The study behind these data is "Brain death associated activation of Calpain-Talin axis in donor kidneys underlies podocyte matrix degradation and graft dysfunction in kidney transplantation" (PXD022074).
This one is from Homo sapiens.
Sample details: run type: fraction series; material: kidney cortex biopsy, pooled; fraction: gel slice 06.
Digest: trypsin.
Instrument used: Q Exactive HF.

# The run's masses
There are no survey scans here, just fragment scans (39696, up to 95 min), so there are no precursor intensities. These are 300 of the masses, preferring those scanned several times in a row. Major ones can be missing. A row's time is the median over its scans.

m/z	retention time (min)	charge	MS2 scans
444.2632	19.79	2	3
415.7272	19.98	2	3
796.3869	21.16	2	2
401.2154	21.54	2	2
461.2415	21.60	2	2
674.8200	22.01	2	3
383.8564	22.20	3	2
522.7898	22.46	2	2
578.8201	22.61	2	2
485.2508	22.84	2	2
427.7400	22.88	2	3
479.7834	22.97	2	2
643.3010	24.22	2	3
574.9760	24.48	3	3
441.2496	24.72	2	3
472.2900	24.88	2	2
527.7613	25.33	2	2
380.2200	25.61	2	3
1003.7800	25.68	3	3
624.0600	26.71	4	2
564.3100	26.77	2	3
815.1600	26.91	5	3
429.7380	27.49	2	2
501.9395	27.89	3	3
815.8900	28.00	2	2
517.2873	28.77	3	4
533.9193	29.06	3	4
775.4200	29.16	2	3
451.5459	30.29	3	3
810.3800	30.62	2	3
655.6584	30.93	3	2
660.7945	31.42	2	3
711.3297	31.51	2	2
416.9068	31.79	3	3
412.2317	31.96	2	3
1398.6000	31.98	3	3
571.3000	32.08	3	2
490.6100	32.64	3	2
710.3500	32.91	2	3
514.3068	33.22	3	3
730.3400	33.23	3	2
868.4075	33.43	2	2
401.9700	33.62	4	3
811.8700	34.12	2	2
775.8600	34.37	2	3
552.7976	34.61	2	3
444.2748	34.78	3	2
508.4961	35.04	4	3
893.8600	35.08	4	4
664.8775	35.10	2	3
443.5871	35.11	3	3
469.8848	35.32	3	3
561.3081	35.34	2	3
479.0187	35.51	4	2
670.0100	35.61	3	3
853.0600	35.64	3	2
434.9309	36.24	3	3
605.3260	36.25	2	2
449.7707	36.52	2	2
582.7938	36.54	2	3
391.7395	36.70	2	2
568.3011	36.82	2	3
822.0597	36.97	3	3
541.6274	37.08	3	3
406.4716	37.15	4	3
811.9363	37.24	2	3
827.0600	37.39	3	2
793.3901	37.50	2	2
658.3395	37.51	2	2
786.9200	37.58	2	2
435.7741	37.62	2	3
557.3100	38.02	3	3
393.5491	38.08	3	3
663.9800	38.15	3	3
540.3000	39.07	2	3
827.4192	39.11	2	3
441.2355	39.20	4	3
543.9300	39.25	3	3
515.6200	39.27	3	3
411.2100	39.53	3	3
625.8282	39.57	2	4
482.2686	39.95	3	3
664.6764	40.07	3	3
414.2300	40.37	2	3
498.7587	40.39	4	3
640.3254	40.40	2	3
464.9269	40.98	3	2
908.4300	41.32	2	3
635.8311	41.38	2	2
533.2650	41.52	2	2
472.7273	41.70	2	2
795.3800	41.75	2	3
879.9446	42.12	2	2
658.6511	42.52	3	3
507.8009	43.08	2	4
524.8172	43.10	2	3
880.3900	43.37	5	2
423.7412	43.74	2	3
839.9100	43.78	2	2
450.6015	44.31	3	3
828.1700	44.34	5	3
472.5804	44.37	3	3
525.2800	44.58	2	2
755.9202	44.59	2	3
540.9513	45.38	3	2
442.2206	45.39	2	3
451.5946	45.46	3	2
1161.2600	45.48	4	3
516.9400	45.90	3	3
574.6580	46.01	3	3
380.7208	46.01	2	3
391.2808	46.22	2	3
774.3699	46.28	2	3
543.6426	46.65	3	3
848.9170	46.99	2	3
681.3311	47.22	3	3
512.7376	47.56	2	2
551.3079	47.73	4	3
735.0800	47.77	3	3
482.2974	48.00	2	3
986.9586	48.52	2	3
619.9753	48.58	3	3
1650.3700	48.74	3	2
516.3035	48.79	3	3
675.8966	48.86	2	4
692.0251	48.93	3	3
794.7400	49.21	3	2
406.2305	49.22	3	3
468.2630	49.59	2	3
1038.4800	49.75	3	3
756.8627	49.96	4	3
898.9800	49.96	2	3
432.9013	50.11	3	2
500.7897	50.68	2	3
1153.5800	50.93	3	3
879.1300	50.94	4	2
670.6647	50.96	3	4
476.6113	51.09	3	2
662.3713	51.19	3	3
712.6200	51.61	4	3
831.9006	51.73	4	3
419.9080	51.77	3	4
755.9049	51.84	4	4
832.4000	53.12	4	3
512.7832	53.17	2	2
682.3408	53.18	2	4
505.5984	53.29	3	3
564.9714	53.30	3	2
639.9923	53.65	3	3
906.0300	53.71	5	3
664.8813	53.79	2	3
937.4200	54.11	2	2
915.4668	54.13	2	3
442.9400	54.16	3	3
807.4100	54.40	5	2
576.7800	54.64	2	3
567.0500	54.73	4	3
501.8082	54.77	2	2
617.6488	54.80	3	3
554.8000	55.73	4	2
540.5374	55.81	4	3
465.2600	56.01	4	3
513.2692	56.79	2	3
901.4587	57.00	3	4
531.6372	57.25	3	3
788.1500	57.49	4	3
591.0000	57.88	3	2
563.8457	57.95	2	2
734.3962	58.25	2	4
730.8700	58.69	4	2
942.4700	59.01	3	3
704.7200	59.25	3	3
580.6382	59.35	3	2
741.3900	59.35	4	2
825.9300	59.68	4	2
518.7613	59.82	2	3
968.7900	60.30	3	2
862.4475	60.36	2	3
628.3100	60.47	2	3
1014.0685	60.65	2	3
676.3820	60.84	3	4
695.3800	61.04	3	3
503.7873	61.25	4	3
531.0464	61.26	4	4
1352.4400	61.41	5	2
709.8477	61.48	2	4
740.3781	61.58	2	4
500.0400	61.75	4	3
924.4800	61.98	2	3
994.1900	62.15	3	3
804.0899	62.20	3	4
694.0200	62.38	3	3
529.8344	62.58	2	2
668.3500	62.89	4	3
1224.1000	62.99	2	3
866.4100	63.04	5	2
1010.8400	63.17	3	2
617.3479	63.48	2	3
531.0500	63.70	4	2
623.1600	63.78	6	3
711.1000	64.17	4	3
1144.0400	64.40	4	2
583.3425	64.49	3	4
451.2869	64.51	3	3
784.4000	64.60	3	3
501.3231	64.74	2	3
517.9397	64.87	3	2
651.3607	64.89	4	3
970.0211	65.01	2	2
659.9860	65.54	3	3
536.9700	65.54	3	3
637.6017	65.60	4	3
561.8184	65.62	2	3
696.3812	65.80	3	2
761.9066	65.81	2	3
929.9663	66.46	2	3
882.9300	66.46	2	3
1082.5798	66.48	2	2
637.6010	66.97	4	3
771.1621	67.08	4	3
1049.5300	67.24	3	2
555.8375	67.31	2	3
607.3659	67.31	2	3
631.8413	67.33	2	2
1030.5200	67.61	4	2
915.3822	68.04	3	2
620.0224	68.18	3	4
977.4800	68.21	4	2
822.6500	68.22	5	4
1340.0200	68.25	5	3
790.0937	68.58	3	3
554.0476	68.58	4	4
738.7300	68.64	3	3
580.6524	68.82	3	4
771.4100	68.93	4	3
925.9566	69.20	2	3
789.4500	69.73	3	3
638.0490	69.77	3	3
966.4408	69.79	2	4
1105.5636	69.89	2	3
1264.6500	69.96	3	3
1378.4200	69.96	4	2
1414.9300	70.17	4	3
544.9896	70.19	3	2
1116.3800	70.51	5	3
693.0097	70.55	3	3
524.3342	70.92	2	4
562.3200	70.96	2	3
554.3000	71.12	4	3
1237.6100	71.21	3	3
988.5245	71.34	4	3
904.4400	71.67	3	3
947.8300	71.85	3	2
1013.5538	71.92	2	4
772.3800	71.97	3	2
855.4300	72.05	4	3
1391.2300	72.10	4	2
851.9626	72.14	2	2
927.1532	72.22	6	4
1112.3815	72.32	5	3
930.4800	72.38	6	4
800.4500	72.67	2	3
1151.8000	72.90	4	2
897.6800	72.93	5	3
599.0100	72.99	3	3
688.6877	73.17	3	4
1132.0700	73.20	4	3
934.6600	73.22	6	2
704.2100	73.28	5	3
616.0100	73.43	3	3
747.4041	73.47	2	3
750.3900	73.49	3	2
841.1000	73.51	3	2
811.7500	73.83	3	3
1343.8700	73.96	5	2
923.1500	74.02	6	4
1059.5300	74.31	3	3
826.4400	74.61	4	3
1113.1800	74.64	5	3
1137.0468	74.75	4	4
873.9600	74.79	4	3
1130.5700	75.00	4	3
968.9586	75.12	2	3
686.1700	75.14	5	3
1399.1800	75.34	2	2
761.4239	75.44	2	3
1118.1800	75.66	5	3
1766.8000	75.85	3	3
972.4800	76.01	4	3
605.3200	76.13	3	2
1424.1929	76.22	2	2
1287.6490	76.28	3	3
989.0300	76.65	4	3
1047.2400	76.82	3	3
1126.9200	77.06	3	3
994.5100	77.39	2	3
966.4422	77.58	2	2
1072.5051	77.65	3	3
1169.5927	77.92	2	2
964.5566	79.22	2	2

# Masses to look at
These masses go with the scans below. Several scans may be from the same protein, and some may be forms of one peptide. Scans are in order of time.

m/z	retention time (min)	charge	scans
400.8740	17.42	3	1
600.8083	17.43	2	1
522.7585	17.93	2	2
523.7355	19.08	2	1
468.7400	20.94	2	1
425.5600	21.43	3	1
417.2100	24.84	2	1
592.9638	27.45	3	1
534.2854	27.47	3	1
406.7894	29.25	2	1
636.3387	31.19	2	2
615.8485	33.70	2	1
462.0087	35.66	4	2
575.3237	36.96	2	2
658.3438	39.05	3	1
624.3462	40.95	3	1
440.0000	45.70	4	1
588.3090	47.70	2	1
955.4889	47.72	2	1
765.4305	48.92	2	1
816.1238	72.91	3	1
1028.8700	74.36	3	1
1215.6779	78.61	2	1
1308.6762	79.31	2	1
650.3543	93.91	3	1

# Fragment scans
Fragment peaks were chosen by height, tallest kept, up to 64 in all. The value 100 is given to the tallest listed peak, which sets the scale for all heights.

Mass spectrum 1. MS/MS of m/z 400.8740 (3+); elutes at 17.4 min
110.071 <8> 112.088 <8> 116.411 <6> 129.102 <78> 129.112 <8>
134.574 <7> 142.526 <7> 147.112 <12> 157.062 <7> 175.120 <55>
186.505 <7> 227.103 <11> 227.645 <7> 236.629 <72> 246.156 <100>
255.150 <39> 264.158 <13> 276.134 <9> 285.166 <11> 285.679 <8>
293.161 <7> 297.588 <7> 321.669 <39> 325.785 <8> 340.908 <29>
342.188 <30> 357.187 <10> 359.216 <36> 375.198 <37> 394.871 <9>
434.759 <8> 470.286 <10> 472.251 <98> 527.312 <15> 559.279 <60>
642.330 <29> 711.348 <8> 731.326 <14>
Sequence: RQGKGDSPEAR
Conf.: 99%
Alternatives: none found
Source protein: Vinculin (VCL, P18206)
Fragment assignments: 246.156 [y2]; 472.251 [y4]; 236.629 [y4^2+]; 559.279 [y5]; 175.120 [y1]; 255.150 [b5-H2O^2+]; 321.669 [b6^2+]; 375.198 [y3]; 342.188 [b3]; 642.330 [b6]; 527.312 [b5]; 731.326 [y7]; 264.158 [b5^2+]; 227.103 [int PE]; 285.166 [b2]; 357.187 [y3-H2O]; 470.286 [b4]; 394.871 [precursor-H2O^3+]; 711.348 [b7-H2O]; 112.088 [imm(R-NH3)]; 129.112 [a1]; 134.574 [b2-NH3^2+]

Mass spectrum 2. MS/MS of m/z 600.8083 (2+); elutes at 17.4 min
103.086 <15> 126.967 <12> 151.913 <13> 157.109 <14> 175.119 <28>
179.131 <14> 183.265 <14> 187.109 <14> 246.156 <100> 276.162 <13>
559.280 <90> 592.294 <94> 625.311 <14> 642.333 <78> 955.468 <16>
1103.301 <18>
Same neutral mass as scan 1, in a different charge state and at about the same time. Recurring here: that scan's b6, y1, y2 and y5.
Sequence: RQGKGDSPEAR
Conf.: 90%
Alternatives: none found
Source protein: Vinculin (VCL, P18206)
Fragment assignments: 246.156 [y2]; 592.294 [precursor-NH3^2+]; 559.280 [y5]; 642.333 [b6]; 175.119 [y1]; 955.468 [b9]; 157.109 [y1-H2O]; 625.311 [b6-NH3]

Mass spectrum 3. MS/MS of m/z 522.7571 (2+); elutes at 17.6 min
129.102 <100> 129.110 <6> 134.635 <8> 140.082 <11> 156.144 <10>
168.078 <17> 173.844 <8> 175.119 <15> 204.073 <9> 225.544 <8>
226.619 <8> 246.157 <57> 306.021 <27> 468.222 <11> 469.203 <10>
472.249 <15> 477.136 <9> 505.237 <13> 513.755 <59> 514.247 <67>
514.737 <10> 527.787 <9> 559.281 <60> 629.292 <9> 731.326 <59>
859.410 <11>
Compared with scan 1, this peptide measures about 156.10 Da lighter. Shared peaks include that scan's y1, y2, y4, y5 and y7.
Sequence: QGKGDSPEAR
Conf.: 99%
Alternatives: none found
Source protein: Vinculin (VCL, P18206)
Fragment assignments: 514.247 [precursor-NH3^2+]; 559.281 [y5]; 731.326 [y7]; 513.755 [precursor-H2O^2+]; 246.157 [y2]; 168.078 [b2-H2O]; 472.249 [y4]; 175.119 [y1]; 859.410 [y8]; 468.222 [b5-H2O]; 469.203 [b5-NH3]

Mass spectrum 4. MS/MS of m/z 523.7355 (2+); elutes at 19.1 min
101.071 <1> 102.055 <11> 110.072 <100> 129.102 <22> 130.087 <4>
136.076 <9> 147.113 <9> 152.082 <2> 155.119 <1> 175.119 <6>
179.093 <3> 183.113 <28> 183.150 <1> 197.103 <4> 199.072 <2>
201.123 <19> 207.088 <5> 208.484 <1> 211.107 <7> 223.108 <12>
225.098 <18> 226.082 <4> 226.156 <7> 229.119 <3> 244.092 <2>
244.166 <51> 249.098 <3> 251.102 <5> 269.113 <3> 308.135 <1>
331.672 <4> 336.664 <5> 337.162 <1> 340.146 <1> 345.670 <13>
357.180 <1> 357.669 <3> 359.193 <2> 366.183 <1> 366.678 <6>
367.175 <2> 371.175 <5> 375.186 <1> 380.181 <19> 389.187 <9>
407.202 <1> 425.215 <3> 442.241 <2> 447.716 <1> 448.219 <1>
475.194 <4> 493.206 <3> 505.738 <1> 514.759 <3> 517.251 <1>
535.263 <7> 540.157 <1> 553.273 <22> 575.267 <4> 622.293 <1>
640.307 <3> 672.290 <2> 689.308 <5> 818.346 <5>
Sequence: EVENSEDPK
Conf.: 99%
Alternatives: none found
Source protein: Vinculin (VCL, P18206)
Fragment assignments: 244.166 [y2]; 129.102 [y1-H2O]; 201.123 [a2]; 102.055 [a1]; 147.113 [y1]; 211.107 [b2-H2O]; 226.156 [y2-H2O]; 689.308 [y6]; 818.346 [y7]; 575.267 [y5]; 130.087 [y1-NH3]; 229.119 [b2]; 359.193 [y3]; 672.290 [y6-NH3]; 340.146 [b3-H2O]

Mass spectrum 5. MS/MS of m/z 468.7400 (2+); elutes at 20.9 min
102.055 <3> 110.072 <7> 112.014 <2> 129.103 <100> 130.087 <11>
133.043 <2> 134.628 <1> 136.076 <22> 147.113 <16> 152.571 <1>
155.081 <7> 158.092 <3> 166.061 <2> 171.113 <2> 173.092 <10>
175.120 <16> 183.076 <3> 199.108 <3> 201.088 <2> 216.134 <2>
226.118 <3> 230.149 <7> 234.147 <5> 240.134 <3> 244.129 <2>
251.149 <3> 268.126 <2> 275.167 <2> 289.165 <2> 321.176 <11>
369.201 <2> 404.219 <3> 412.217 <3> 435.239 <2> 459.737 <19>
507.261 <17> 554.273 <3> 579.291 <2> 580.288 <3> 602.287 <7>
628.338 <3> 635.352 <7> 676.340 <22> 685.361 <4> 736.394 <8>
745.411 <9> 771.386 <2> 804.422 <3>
Sequence: EATKWSSK
Conf.: 90%
Alternatives: none found
Source protein: Vinculin (VCL, P18206)
Fragment assignments: 129.103 [y1-H2O]; 459.737 [precursor-H2O^2+]; 507.261 [y4]; 147.113 [y1]; 130.087 [y1-NH3]; 321.176 [y3]; 173.092 [a2]; 736.394 [y6]; 635.352 [y5]; 234.147 [y2]; 404.219 [y7^2+]; 412.217 [b4-H2O]; 102.055 [a1]; 183.076 [b2-H2O]; 201.088 [b2]; 216.134 [y2-H2O]

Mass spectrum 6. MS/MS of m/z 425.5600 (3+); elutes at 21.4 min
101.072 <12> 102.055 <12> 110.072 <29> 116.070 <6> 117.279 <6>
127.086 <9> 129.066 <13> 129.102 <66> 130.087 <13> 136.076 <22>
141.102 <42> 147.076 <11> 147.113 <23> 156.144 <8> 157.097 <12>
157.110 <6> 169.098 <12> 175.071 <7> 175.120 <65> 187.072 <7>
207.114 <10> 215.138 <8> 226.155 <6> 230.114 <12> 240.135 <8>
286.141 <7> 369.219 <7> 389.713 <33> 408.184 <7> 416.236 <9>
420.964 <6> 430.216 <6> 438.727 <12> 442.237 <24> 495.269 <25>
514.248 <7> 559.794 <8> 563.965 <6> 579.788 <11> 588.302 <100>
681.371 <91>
Sequence: VGELC(+57.02)AGKERR
Conf.: 99%
Alternatives: none found
Source protein: Vinculin (VCL, P18206)
Fragment assignments: 588.302 [y10^2+]; 129.102 [a2]; 175.120 [y1]; 495.269 [y8^2+]; 102.055 [imm(E)]; 438.727 [y7^2+]; 157.097 [b2]; 579.788 [y10-NH3^2+]; 559.794 [y9^2+]; 286.141 [b3]; 430.216 [y7-NH3^2+]; 157.110 [y1-H2O]

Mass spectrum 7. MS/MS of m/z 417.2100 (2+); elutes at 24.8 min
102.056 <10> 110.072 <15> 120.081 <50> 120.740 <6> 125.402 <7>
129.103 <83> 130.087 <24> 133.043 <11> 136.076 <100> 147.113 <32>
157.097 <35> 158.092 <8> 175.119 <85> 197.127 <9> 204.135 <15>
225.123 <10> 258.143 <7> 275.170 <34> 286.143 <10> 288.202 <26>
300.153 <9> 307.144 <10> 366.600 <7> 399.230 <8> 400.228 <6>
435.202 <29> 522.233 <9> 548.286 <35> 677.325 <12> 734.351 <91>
Sequence: VGELC(+57.02)AGK
Conf.: 90%
Alternatives: none found
Source protein: Vinculin (VCL, P18206)
Fragment assignments: 734.351 [y7]; 129.103 [a2]; 157.097 [b2]; 548.286 [y5]; 275.170 [y3]; 147.113 [y1]; 435.202 [y4]; 130.087 [y1-NH3]; 204.135 [y2]; 677.325 [y6]; 133.043 [imm(C(cam))]; 102.056 [imm(E)]; 286.143 [b3]; 300.153 [int GEL]; 399.230 [b4]; 258.143 [a3]

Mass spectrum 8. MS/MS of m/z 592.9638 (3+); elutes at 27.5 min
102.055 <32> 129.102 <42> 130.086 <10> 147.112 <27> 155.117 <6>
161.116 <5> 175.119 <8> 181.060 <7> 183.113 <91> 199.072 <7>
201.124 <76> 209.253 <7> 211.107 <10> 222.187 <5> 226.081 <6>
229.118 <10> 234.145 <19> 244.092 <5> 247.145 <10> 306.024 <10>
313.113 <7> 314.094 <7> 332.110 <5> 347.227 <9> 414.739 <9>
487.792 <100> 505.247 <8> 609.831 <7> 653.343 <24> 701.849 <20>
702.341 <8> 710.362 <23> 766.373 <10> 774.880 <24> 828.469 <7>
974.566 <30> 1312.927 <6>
Relative to scan 4, the neutral mass is about 730.41 Da heavier. Shared peaks include that scan's b2 and y1. Shifted by that mass: scan 4's y2 to 974.566 (y8 here).
Sequence: EVENSEDPKFREAVK
Conf.: 90%
Alternatives: none found
Source protein: Vinculin (VCL, P18206)
Fragment assignments: 487.792 [y8^2+]; 201.124 [a2]; 129.102 [y1-H2O]; 102.055 [a1]; 974.566 [y8]; 147.112 [y1]; 774.880 [y13^2+]; 653.343 [y11^2+]; 710.362 [y12^2+]; 701.849 [y12-NH3^2+]; 130.086 [y1-NH3]; 229.118 [b2]; 211.107 [b2-H2O]; 766.373 [y13-NH3^2+]; 609.831 [y10^2+]; 226.081 [int EN-H2O]; 244.092 [int EN]; 332.110 [int SED]

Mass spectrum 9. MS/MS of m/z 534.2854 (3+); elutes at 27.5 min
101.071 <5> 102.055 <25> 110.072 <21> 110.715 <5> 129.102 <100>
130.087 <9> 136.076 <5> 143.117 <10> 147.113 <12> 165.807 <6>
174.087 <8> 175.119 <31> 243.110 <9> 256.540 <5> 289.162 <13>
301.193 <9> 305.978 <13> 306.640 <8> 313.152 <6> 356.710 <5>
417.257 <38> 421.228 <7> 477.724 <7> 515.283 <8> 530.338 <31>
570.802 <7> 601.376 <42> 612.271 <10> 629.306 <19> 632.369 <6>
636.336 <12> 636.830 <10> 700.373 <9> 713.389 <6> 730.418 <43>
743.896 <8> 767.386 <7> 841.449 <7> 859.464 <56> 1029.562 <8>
Sequence: NSKNQGIEEALKNR
Conf.: 99%
Alternatives: none found
Source protein: Vinculin (VCL, P18206)
Fragment assignments: 859.464 [y7]; 730.418 [y6]; 601.376 [y5]; 417.257 [y3]; 530.338 [y4]; 175.119 [y1]; 102.055 [imm(E)]; 629.306 [b6]; 289.162 [y2]; 636.336 [y11^2+]; 612.271 [b6-NH3]; 301.193 [y5^2+]; 243.110 [int NQ]; 700.373 [y12^2+]; 515.283 [y9^2+]; 1029.562 [y9]; 174.087 [a2]; 306.640 [b6-NH3^2+]; 743.896 [y13^2+]; 421.228 [y7-H2O^2+]; 841.449 [y7-H2O]; 570.802 [y10-NH3^2+]; 713.389 [y6-NH3]; 313.152 [b3-NH3]; 356.710 [y6-H2O^2+]; 101.071 [imm(Q)]

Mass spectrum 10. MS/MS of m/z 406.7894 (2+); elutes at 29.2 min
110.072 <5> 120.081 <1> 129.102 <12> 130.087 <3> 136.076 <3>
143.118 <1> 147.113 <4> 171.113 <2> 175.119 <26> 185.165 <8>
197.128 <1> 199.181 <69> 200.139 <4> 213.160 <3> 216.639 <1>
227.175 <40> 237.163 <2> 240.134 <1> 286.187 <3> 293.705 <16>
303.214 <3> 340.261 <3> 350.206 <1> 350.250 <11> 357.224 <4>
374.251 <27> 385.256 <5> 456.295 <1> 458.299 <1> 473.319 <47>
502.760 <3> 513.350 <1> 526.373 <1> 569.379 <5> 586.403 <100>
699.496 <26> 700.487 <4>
Sequence: ILLVAKR
Conf.: 99%
Alternatives: none found
Source protein: Vinculin (VCL, P18206)
Fragment assignments: 586.403 [y5]; 199.181 [a2]; 473.319 [y4]; 227.175 [b2]; 374.251 [y3]; 175.119 [y1]; 293.705 [y5^2+]; 350.250 [y6^2+]; 185.165 [int LV-CO]; 569.379 [y5-NH3]; 200.139 [int AK]; 357.224 [y3-NH3]; 286.187 [y2-NH3]; 340.261 [b3]; 303.214 [y2]; 213.160 [int LV]; 237.163 [y4^2+]; 171.113 [int VA]; 456.295 [y4-NH3]; 143.118 [int VA-CO]

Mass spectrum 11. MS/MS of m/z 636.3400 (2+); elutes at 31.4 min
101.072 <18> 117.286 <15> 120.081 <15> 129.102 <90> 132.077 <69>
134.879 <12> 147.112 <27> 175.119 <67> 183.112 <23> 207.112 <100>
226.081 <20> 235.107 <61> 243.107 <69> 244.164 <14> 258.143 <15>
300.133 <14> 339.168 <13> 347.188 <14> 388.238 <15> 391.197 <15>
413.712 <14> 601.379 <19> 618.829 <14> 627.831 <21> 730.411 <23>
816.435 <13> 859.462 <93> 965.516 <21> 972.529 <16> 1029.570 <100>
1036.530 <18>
Relative to scan 9, the neutral mass is about 329.17 Da lighter. The peaks in common include that scan's y1, y5, y6, y7 and y9. Moved by the same mass: that scan's b6 to 300.133 (b3 here).
Sequence: NQGIEEALKNR
Conf.: 99%
Alternatives: none found
Source protein: Vinculin (VCL, P18206)
Fragment assignments: 1029.570 [y9]; 859.462 [y7]; 243.107 [b2]; 175.119 [y1]; 730.411 [y6]; 627.831 [precursor-NH3^2+]; 965.516 [b9-H2O]; 226.081 [b2-NH3]; 601.379 [y5]; 101.072 [imm(Q)]; 972.529 [y8]; 300.133 [b3]

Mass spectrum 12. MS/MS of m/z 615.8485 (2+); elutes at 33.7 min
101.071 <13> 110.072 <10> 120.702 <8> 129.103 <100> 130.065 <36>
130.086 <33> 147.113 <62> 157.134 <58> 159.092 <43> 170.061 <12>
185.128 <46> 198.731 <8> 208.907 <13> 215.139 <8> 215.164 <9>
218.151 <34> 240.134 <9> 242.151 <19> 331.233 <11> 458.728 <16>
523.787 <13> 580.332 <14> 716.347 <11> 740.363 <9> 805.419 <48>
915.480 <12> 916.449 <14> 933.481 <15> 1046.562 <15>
Sequence: ALIQC(+57.02)AKDIAK
Conf.: 99%
Alternatives: none found
Source protein: Vinculin (VCL, P18206)
Fragment assignments: 129.103 [y1-H2O]; 147.113 [y1]; 157.134 [a2]; 805.419 [y7]; 185.128 [b2]; 218.151 [y2]; 130.086 [y1-NH3]; 242.151 [int IQ]; 458.728 [y8-NH3^2+]; 933.481 [y8]; 1046.562 [y9]; 580.332 [y10^2+]; 916.449 [y8-NH3]; 523.787 [y9^2+]; 101.071 [imm(Q)]; 915.480 [y8-H2O]; 331.233 [y3]

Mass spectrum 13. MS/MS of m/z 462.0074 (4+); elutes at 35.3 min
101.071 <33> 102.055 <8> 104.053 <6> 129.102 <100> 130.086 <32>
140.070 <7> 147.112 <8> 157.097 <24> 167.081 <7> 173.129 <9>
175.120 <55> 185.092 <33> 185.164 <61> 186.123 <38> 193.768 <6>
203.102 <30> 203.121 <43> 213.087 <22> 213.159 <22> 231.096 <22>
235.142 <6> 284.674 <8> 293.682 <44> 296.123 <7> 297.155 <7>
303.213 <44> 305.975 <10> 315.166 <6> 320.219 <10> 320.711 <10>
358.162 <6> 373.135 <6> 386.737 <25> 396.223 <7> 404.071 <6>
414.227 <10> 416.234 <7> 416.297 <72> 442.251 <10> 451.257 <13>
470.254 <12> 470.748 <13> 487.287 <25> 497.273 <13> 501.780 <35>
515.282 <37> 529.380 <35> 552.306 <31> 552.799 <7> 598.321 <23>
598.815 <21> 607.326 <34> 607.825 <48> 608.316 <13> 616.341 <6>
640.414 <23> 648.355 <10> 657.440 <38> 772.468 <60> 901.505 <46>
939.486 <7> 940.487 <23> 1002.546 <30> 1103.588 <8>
Sequence: VGKETVQTTEDQILKR
Conf.: 99%
Alternatives: none found
Source protein: Vinculin (VCL, P18206)
Fragment assignments: 129.102 [a2]; 416.297 [y3]; 772.468 [y6]; 175.120 [y1]; 607.825 [y10-NH3^2+]; 901.505 [y7]; 303.213 [y2]; 657.440 [y5]; 186.123 [int GK]; 515.282 [b5]; 501.780 [y8^2+]; 529.380 [y4]; 607.326 [y10-H2O^2+]; 101.071 [imm(Q)]; 185.092 [int TT-H2O]; 552.306 [y9^2+]; 203.102 [int TT]; 1002.546 [y8]; 487.287 [a5]; 386.737 [y6^2+]; 157.097 [b2]; 640.414 [y5-NH3]; 231.096 [int ET]; 213.087 [int ET-H2O]; 497.273 [b5-H2O]; 451.257 [y7^2+]; 414.227 [b4]; 442.251 [y7-H2O^2+]; 320.711 [y5-NH3^2+]; 1103.588 [y9]; 102.055 [imm(E)]; 396.223 [b4-H2O]; 297.155 [int GKE-H2O]; 616.341 [y10^2+]; 315.166 [int GKE]; 373.135 [int EDQ]

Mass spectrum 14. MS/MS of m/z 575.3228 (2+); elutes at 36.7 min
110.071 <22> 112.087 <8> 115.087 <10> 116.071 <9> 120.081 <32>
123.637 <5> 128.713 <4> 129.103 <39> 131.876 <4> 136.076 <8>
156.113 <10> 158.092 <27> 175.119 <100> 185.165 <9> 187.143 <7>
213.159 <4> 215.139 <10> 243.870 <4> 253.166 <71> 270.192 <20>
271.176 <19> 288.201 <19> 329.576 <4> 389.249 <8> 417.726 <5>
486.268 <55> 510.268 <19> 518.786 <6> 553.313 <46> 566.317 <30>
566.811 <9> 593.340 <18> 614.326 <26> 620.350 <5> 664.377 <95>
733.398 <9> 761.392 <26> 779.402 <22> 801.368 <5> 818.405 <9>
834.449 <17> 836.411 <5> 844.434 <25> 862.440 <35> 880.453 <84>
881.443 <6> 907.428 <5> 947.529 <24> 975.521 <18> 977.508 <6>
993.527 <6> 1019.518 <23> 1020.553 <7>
Sequence: IRTDAGFTLR
Conf.: 99%
Alternatives: none found
Source protein: Vinculin (VCL, P18206)
Fragment assignments: 175.119 [y1]; 664.377 [y6]; 880.453 [y8]; 253.166 [b2-NH3]; 486.268 [b4]; 862.440 [b8]; 120.081 [imm(F)]; 566.317 [precursor-H2O^2+]; 158.092 [y1-NH3]; 614.326 [b6]; 761.392 [b7]; 844.434 [b8-H2O]; 947.529 [a9]; 1019.518 [y9-NH3]; 779.402 [y7]; 270.192 [b2]; 271.176 [y2-NH3]; 510.268 [y9-NH3^2+]; 288.201 [y2]; 975.521 [b9]; 593.340 [y5]; 834.449 [a8]; 215.139 [int TL]; 566.811 [precursor-NH3^2+]; 733.398 [a7]; 389.249 [y3]; 112.087 [imm(R-NH3)]; 187.143 [int TL-CO]; 518.786 [y9^2+]

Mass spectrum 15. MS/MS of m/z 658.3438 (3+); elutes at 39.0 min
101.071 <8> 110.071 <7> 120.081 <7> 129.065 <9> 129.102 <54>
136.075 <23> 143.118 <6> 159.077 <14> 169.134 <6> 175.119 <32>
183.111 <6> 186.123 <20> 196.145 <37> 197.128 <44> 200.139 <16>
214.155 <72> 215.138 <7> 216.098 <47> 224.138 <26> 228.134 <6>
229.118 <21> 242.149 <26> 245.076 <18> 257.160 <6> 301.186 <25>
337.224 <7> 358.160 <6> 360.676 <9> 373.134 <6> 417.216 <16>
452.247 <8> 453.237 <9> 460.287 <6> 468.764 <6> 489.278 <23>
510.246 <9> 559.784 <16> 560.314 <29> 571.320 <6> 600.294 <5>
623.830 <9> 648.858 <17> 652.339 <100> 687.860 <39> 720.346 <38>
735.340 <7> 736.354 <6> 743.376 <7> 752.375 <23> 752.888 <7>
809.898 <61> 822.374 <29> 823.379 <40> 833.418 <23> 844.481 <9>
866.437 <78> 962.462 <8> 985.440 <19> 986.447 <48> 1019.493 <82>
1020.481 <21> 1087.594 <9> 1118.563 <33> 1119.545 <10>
Sequence: QILDEAGKVGELC(+57.02)AGKER
Conf.: 99%
Alternatives: none found
Source protein: Vinculin (VCL, P18206)
Fragment assignments: 652.339 [y12^2+]; 1019.493 [y9]; 866.437 [y16^2+]; 214.155 [a2]; 809.898 [y15^2+]; 687.860 [y13^2+]; 720.346 [y6]; 1118.563 [y10]; 175.119 [y1]; 560.314 [y5]; 224.138 [b2-H2O]; 242.149 [b2]; 833.418 [y7]; 752.375 [y14^2+]; 489.278 [y4]; 229.118 [int LD]; 186.123 [int GK]; 245.076 [int DE]; 559.784 [y10^2+]; 417.216 [y7^2+]; 453.237 [b4-NH3]; 129.065 [int AG]; 623.830 [y11^2+]; 360.676 [y6^2+]; 510.246 [y9^2+]; 962.462 [y8]; 101.071 [a1]; 452.247 [b4-H2O]; 743.376 [y14-H2O^2+]; 337.224 [b3-H2O]; 373.134 [int DEAG]; 468.764 [b9-H2O^2+]; 257.160 [int AGK]; 358.160 [int LDE]
Further peaks fit a co-eluting peptide: TGGLYSC(+57.02)DITAR [z=2] - 159.077 [b2]; 216.098 [b3]; 460.287 [y4]; 735.340 [y6]; 822.374 [y7]; 985.440 [y8]

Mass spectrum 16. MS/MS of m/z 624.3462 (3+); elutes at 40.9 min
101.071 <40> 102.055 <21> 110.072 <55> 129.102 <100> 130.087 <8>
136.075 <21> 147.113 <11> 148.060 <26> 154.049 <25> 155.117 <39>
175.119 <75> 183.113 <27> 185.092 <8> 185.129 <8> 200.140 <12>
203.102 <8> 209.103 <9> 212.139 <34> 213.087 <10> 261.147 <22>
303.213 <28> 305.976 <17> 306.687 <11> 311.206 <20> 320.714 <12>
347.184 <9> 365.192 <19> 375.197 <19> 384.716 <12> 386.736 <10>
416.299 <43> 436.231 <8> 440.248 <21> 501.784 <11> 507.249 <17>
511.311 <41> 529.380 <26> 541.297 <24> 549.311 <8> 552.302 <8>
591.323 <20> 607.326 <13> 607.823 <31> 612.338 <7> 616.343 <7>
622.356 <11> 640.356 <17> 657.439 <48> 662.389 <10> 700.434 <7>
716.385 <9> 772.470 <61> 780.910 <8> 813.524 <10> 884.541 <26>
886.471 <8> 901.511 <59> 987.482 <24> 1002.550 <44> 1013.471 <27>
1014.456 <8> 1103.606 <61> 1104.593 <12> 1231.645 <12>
Compared with scan 13, this peptide measures about 26.02 Da heavier. Recurring here: scan 13's y6, y6^2+, y7, y8, y8^2+, y9, y9^2+ and y10^2+. Shifted by that mass: scan 13's b2 to 183.113, b4 to 440.248, b5 to 541.297.
Sequence: (+26.02)-VGKETVQTTEDQILKR
Conf.: 90%
Alternatives: none found
Source protein: Vinculin (VCL, P18206)
Fragment assignments: 175.119 [y1]; 772.470 [y6]; 1103.606 [y9]; 901.511 [y7]; 657.439 [y5]; 1002.550 [y8]; 416.299 [y3]; 101.071 [imm(Q)]; 155.117 [a2]; 607.823 [y10-NH3^2+]; 303.213 [y2]; 183.113 [b2]; 529.380 [y4]; 541.297 [b5]; 440.248 [b4]; 102.055 [imm(E)]; 311.206 [b3]; 640.356 [b6]; 607.326 [y10-H2O^2+]; 200.140 [y3-NH3^2+]; 320.714 [y5-NH3^2+]; 384.716 [b7^2+]; 1231.645 [y10]; 501.784 [y8^2+]; 622.356 [b6-H2O]; 386.736 [y6^2+]; 716.385 [y12^2+]; 552.302 [y9^2+]; 203.102 [int TT]; 185.092 [int TT-H2O]; 780.910 [y13^2+]; 616.343 [y10^2+]

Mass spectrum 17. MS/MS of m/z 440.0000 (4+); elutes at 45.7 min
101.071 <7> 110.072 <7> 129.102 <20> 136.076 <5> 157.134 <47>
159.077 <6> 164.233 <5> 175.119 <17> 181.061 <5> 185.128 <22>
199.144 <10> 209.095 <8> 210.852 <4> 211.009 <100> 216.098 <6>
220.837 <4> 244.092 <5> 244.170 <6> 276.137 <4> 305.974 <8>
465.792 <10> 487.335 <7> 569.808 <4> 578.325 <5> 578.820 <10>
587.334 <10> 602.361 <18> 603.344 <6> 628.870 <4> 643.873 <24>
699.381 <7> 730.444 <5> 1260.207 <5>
Sequence: ALASQLQDSLKDLKAR
Conf.: 90%
Alternatives: none found
Source protein: Vinculin (VCL, P18206)
Fragment assignments: 157.134 [a2]; 643.873 [y11^2+]; 185.128 [b2]; 602.361 [y5]; 175.119 [y1]; 465.792 [y8^2+]; 587.334 [y10^2+]; 578.820 [y10-NH3^2+]; 487.335 [y4]; 699.381 [y12-NH3^2+]; 101.071 [imm(Q)]; 216.098 [int SQ]; 159.077 [int AS]; 244.170 [y4^2+]; 578.325 [b11^2+]; 244.092 [int QD]; 730.444 [y6]; 569.808 [b11-NH3^2+]

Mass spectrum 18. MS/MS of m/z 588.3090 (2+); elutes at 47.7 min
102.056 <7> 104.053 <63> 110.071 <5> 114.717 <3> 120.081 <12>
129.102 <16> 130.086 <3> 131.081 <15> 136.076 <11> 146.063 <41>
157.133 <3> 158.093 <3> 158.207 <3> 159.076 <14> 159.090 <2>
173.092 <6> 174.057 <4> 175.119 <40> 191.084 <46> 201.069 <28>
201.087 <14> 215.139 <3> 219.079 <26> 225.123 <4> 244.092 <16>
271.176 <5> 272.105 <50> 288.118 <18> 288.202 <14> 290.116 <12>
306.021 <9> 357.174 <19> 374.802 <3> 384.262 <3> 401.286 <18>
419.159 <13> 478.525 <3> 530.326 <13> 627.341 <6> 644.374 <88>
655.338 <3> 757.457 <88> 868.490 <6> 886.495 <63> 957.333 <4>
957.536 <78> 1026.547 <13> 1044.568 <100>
Sequence: MSAEINEIIR
Conf.: 99%
Alternatives: none found
Source protein: Vinculin (VCL, P18206)
Fragment assignments: 1044.568 [y9]; 757.457 [y6]; 644.374 [y5]; 957.536 [y8]; 104.053 [imm(M)]; 886.495 [y7]; 272.105 [b3-H2O]; 191.084 [a2]; 175.119 [y1]; 201.069 [b2-H2O]; 219.079 [b2]; 357.174 [int EIN]; 288.118 [int SAE]; 401.286 [y3]; 244.092 [int NE]; 131.081 [int SA-CO]; 201.087 [int AE]; 288.202 [y2]; 159.076 [int SA]; 419.159 [b4]; 1026.547 [y9-H2O]; 530.326 [y4]; 290.116 [b3]; 102.056 [imm(E)]; 173.092 [int AE-CO]; 627.341 [y5-NH3]; 868.490 [y7-H2O]; 271.176 [y2-NH3]; 384.262 [y3-NH3]; 158.093 [y1-NH3]

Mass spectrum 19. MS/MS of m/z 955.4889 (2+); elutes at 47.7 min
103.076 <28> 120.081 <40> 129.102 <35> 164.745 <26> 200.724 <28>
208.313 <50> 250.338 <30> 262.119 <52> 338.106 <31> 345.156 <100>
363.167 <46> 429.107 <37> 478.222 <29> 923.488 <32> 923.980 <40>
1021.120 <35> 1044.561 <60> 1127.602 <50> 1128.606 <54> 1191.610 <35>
Sequence: NFTVEKM(+15.99)SAEINEIIR
Conf.: 90%
Alternatives: none found
Source protein: Vinculin (VCL, P18206)
Fragment assignments: 345.156 [b3-H2O]; 1044.561 [y9]; 1128.606 [y10-CH4SO isotope]; 262.119 [b2]; 1127.602 [y10-CH4SO]; 363.167 [b3]; 120.081 [imm(F)]; 1191.610 [y10]; 923.488 [precursor-CH4SO^2+]

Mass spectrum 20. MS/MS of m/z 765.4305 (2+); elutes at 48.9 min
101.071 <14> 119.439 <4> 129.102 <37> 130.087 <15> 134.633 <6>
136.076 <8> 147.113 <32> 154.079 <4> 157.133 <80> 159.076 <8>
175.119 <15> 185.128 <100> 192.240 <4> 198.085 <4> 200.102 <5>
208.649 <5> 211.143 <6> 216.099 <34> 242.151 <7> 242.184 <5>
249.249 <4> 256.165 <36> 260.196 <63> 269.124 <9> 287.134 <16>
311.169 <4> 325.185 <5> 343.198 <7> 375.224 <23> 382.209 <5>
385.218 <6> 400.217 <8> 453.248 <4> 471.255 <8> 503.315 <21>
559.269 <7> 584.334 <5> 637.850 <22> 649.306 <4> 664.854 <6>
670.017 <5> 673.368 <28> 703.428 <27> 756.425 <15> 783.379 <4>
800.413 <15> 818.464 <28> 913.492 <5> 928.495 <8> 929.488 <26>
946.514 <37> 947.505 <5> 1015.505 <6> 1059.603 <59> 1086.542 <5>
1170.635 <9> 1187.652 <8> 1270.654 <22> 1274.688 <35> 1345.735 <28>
Sequence: ALASQLQDSLKDLK
Conf.: 99%
Alternatives: none found
Source protein: Vinculin (VCL, P18206)
Fragment assignments: 185.128 [b2]; 157.133 [a2]; 260.196 [y2]; 1059.603 [y9]; 946.514 [y8]; 129.102 [y1-H2O]; 256.165 [b3]; 1274.688 [y11]; 216.099 [int SQ]; 147.113 [y1]; 673.368 [y12^2+]; 1345.735 [y12]; 818.464 [y7]; 703.428 [y6]; 929.488 [y8-NH3]; 375.224 [y3]; 1270.654 [b12]; 637.850 [y11^2+]; 503.315 [y4]; 287.134 [int ASQ]; 756.425 [precursor-H2O^2+]; 130.087 [y1-NH3]; 101.071 [imm(Q)]; 269.124 [int ASQ-H2O]; 1170.635 [y10-NH3]; 471.255 [b5]; 400.217 [int LASQ]; 159.076 [int AS]; 928.495 [y8-H2O]; 1187.652 [y10]; 343.198 [b4]; 242.151 [int QL]; 664.854 [y12-NH3^2+]; 584.334 [b6]; 325.185 [b4-H2O]; 242.184 [y2-H2O]; 453.248 [b5-H2O]; 198.085 [int SQ-H2O]

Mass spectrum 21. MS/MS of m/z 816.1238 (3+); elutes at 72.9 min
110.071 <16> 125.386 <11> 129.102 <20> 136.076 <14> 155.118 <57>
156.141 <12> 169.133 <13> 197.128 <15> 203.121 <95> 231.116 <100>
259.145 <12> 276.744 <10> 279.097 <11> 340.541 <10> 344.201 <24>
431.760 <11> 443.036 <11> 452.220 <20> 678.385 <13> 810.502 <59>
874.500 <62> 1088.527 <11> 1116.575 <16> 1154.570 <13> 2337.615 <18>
Sequence: VMLVNSMNTVKELLPVLISAM(+15.99)K
Conf.: 60%
Alternatives: none found
Source protein: Vinculin (VCL, P18206), if the peptide is right
Fragment assignments: 231.116 [b2]; 203.121 [a2]; 874.500 [y8]; 810.502 [y8-CH4SO]; 344.201 [b3]; 452.220 [y4]; 129.102 [y1-H2O]; 197.128 [int PV]; 169.133 [int PV-CO]; 678.385 [y6]

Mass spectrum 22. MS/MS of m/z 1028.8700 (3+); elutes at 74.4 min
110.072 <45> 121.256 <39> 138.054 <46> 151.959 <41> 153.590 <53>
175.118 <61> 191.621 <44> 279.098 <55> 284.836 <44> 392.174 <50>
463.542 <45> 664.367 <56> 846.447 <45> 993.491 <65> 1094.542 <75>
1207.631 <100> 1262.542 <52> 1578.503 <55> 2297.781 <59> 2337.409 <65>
Sequence: DYLIDGSRGILSGTSDLLLTFDEAEVRK via the M+1 peak
Conf.: 60%
Alternatives: none found
Source protein: Vinculin (VCL, P18206), if the peptide is right
Fragment assignments: 1207.631 [y10]; 1094.542 [y9]; 993.491 [y8]; 279.098 [b2]; 392.174 [b3]; 846.447 [y7]

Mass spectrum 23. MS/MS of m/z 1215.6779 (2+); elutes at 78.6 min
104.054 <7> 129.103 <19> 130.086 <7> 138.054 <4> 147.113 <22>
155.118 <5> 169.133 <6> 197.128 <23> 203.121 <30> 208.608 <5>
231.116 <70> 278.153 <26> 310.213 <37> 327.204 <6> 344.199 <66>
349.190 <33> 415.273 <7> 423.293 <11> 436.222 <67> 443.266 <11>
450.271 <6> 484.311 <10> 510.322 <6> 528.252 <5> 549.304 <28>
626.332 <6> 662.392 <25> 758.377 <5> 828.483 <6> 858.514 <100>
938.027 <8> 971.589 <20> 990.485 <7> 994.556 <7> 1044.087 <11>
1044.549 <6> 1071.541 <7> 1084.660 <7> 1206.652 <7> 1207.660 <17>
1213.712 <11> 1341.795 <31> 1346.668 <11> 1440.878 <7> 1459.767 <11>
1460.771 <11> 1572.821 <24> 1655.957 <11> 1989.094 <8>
Sequence: VMLVNSMNTVKELLPVLISAMK
Conf.: 99%
Alternatives: none found
Source protein: Vinculin (VCL, P18206)
Fragment assignments: 858.514 [y8]; 231.116 [b2]; 436.222 [y4]; 344.199 [b3]; 310.213 [int LPV]; 349.190 [y3]; 1341.795 [y12]; 203.121 [a2]; 549.304 [y5]; 278.153 [y2]; 662.392 [y6]; 1572.821 [b14]; 197.128 [int PV]; 147.113 [y1]; 971.589 [y9]; 129.103 [y1-H2O]; 1044.087 [y19^2+]; 1346.668 [b12]; 1213.712 [y11]; 1460.771 [b13 isotope]; 423.293 [int LLPV]; 1459.767 [b13]; 443.266 [b4]; 1655.957 [y15]; 484.311 [int KELL]; 1440.878 [y13]; 990.485 [b9]; 994.556 [y18^2+]; 1071.541 [b10-H2O]; 1084.660 [y10]; 130.086 [y1-NH3]; 415.273 [a4]; 1206.652 [precursor-H2O^2+]; 104.054 [imm(M)]; 828.483 [y15^2+]; 327.204 [int LVN]; 626.332 [b6-H2O]; 169.133 [int PV-CO]

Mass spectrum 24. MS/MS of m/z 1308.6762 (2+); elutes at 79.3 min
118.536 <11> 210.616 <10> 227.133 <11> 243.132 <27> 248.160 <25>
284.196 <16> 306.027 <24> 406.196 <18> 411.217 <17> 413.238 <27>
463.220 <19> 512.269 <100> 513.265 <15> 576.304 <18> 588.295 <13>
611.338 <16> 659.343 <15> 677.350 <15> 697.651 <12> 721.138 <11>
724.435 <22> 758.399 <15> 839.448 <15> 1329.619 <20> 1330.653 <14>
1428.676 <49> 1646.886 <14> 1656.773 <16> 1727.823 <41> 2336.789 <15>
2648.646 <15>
Sequence: GILEYLTVAEVVETMEDLVTYTK
Conf.: 98%
Alternatives: none found
Source protein: Vinculin (VCL, P18206)
Fragment assignments: 512.269 [y4]; 1428.676 [y12]; 1727.823 [y15]; 243.132 [int LE]; 413.238 [b4]; 248.160 [y2]; 724.435 [y6]; 1329.619 [y11]; 406.196 [int LEY]; 576.304 [b5]; 411.217 [y3]; 611.338 [y5]; 1656.773 [y14]; 284.196 [b3]; 839.448 [y7]

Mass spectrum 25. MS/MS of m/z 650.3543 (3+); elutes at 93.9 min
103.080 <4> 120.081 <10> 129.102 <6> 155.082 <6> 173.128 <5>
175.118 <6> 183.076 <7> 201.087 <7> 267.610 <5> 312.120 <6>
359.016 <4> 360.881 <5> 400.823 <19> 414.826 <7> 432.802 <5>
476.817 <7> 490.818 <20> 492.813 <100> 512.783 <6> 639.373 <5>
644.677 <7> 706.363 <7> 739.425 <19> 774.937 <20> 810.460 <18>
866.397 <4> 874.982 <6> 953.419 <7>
Sequence: EAEAASIKIRTDAGFTLR
Conf.: 90%
Alternatives: none found
Source protein: Vinculin (VCL, P18206)
Fragment assignments: 774.937 [y14^2+]; 739.425 [y13^2+]; 810.460 [y15^2+]; 120.081 [imm(F)]; 644.677 [precursor-NH3^3+]; 183.076 [b2-H2O]; 201.087 [b2]; 175.118 [y1]; 312.120 [b3-H2O]; 874.982 [y16^2+]; 639.373 [y11^2+]

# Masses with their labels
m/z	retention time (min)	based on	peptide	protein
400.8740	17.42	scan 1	RQGKGDSPEAR	VCL
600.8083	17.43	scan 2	RQGKGDSPEAR	VCL
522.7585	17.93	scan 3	QGKGDSPEAR	VCL
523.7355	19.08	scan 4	EVENSEDPK	VCL
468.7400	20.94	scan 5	EATKWSSK	VCL
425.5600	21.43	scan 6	VGELC(+57.02)AGKERR	VCL
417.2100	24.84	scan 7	VGELC(+57.02)AGK	VCL
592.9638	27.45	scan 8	EVENSEDPKFREAVK	VCL
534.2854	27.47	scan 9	NSKNQGIEEALKNR	VCL
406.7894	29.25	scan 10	ILLVAKR	VCL
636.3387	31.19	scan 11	NQGIEEALKNR	VCL
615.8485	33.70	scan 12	ALIQC(+57.02)AKDIAK	VCL
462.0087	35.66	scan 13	VGKETVQTTEDQILKR	VCL
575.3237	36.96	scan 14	IRTDAGFTLR	VCL
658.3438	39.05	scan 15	QILDEAGKVGELC(+57.02)AGKER	VCL
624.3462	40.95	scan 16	(+26.02)-VGKETVQTTEDQILKR	VCL
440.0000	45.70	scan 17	ALASQLQDSLKDLKAR	VCL
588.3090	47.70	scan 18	MSAEINEIIR	VCL
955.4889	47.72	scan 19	NFTVEKM(+15.99)SAEINEIIR	VCL
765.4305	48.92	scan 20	ALASQLQDSLKDLK	VCL
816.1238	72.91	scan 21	VMLVNSMNTVKELLPVLISAM(+15.99)K (uncertain)	VCL, if the peptide is right
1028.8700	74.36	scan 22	DYLIDGSRGILSGTSDLLLTFDEAEVRK via the M+1 peak (uncertain)	VCL, if the peptide is right
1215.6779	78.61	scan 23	VMLVNSMNTVKELLPVLISAMK	VCL
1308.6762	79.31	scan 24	GILEYLTVAEVVETMEDLVTYTK	VCL
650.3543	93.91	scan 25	EAEAASIKIRTDAGFTLR	VCL

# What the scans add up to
- Scans 1, 2, 3, 4, 5, 6, 7, 8, 9, 10, 11, 12, 13, 14, 15, 16, 17, 18, 19, 20, 23, 24 and 25: 21 peptides of Vinculin (VCL, P18206). These scans cover residues 57-72, 140-162, 189-210, 217-246, 301-319, 450-460, 571-586, 763-784, 976-983, 1014-1024 and 1108-1125 of its 1134 residues. Scans 21 and 22 may belong here too.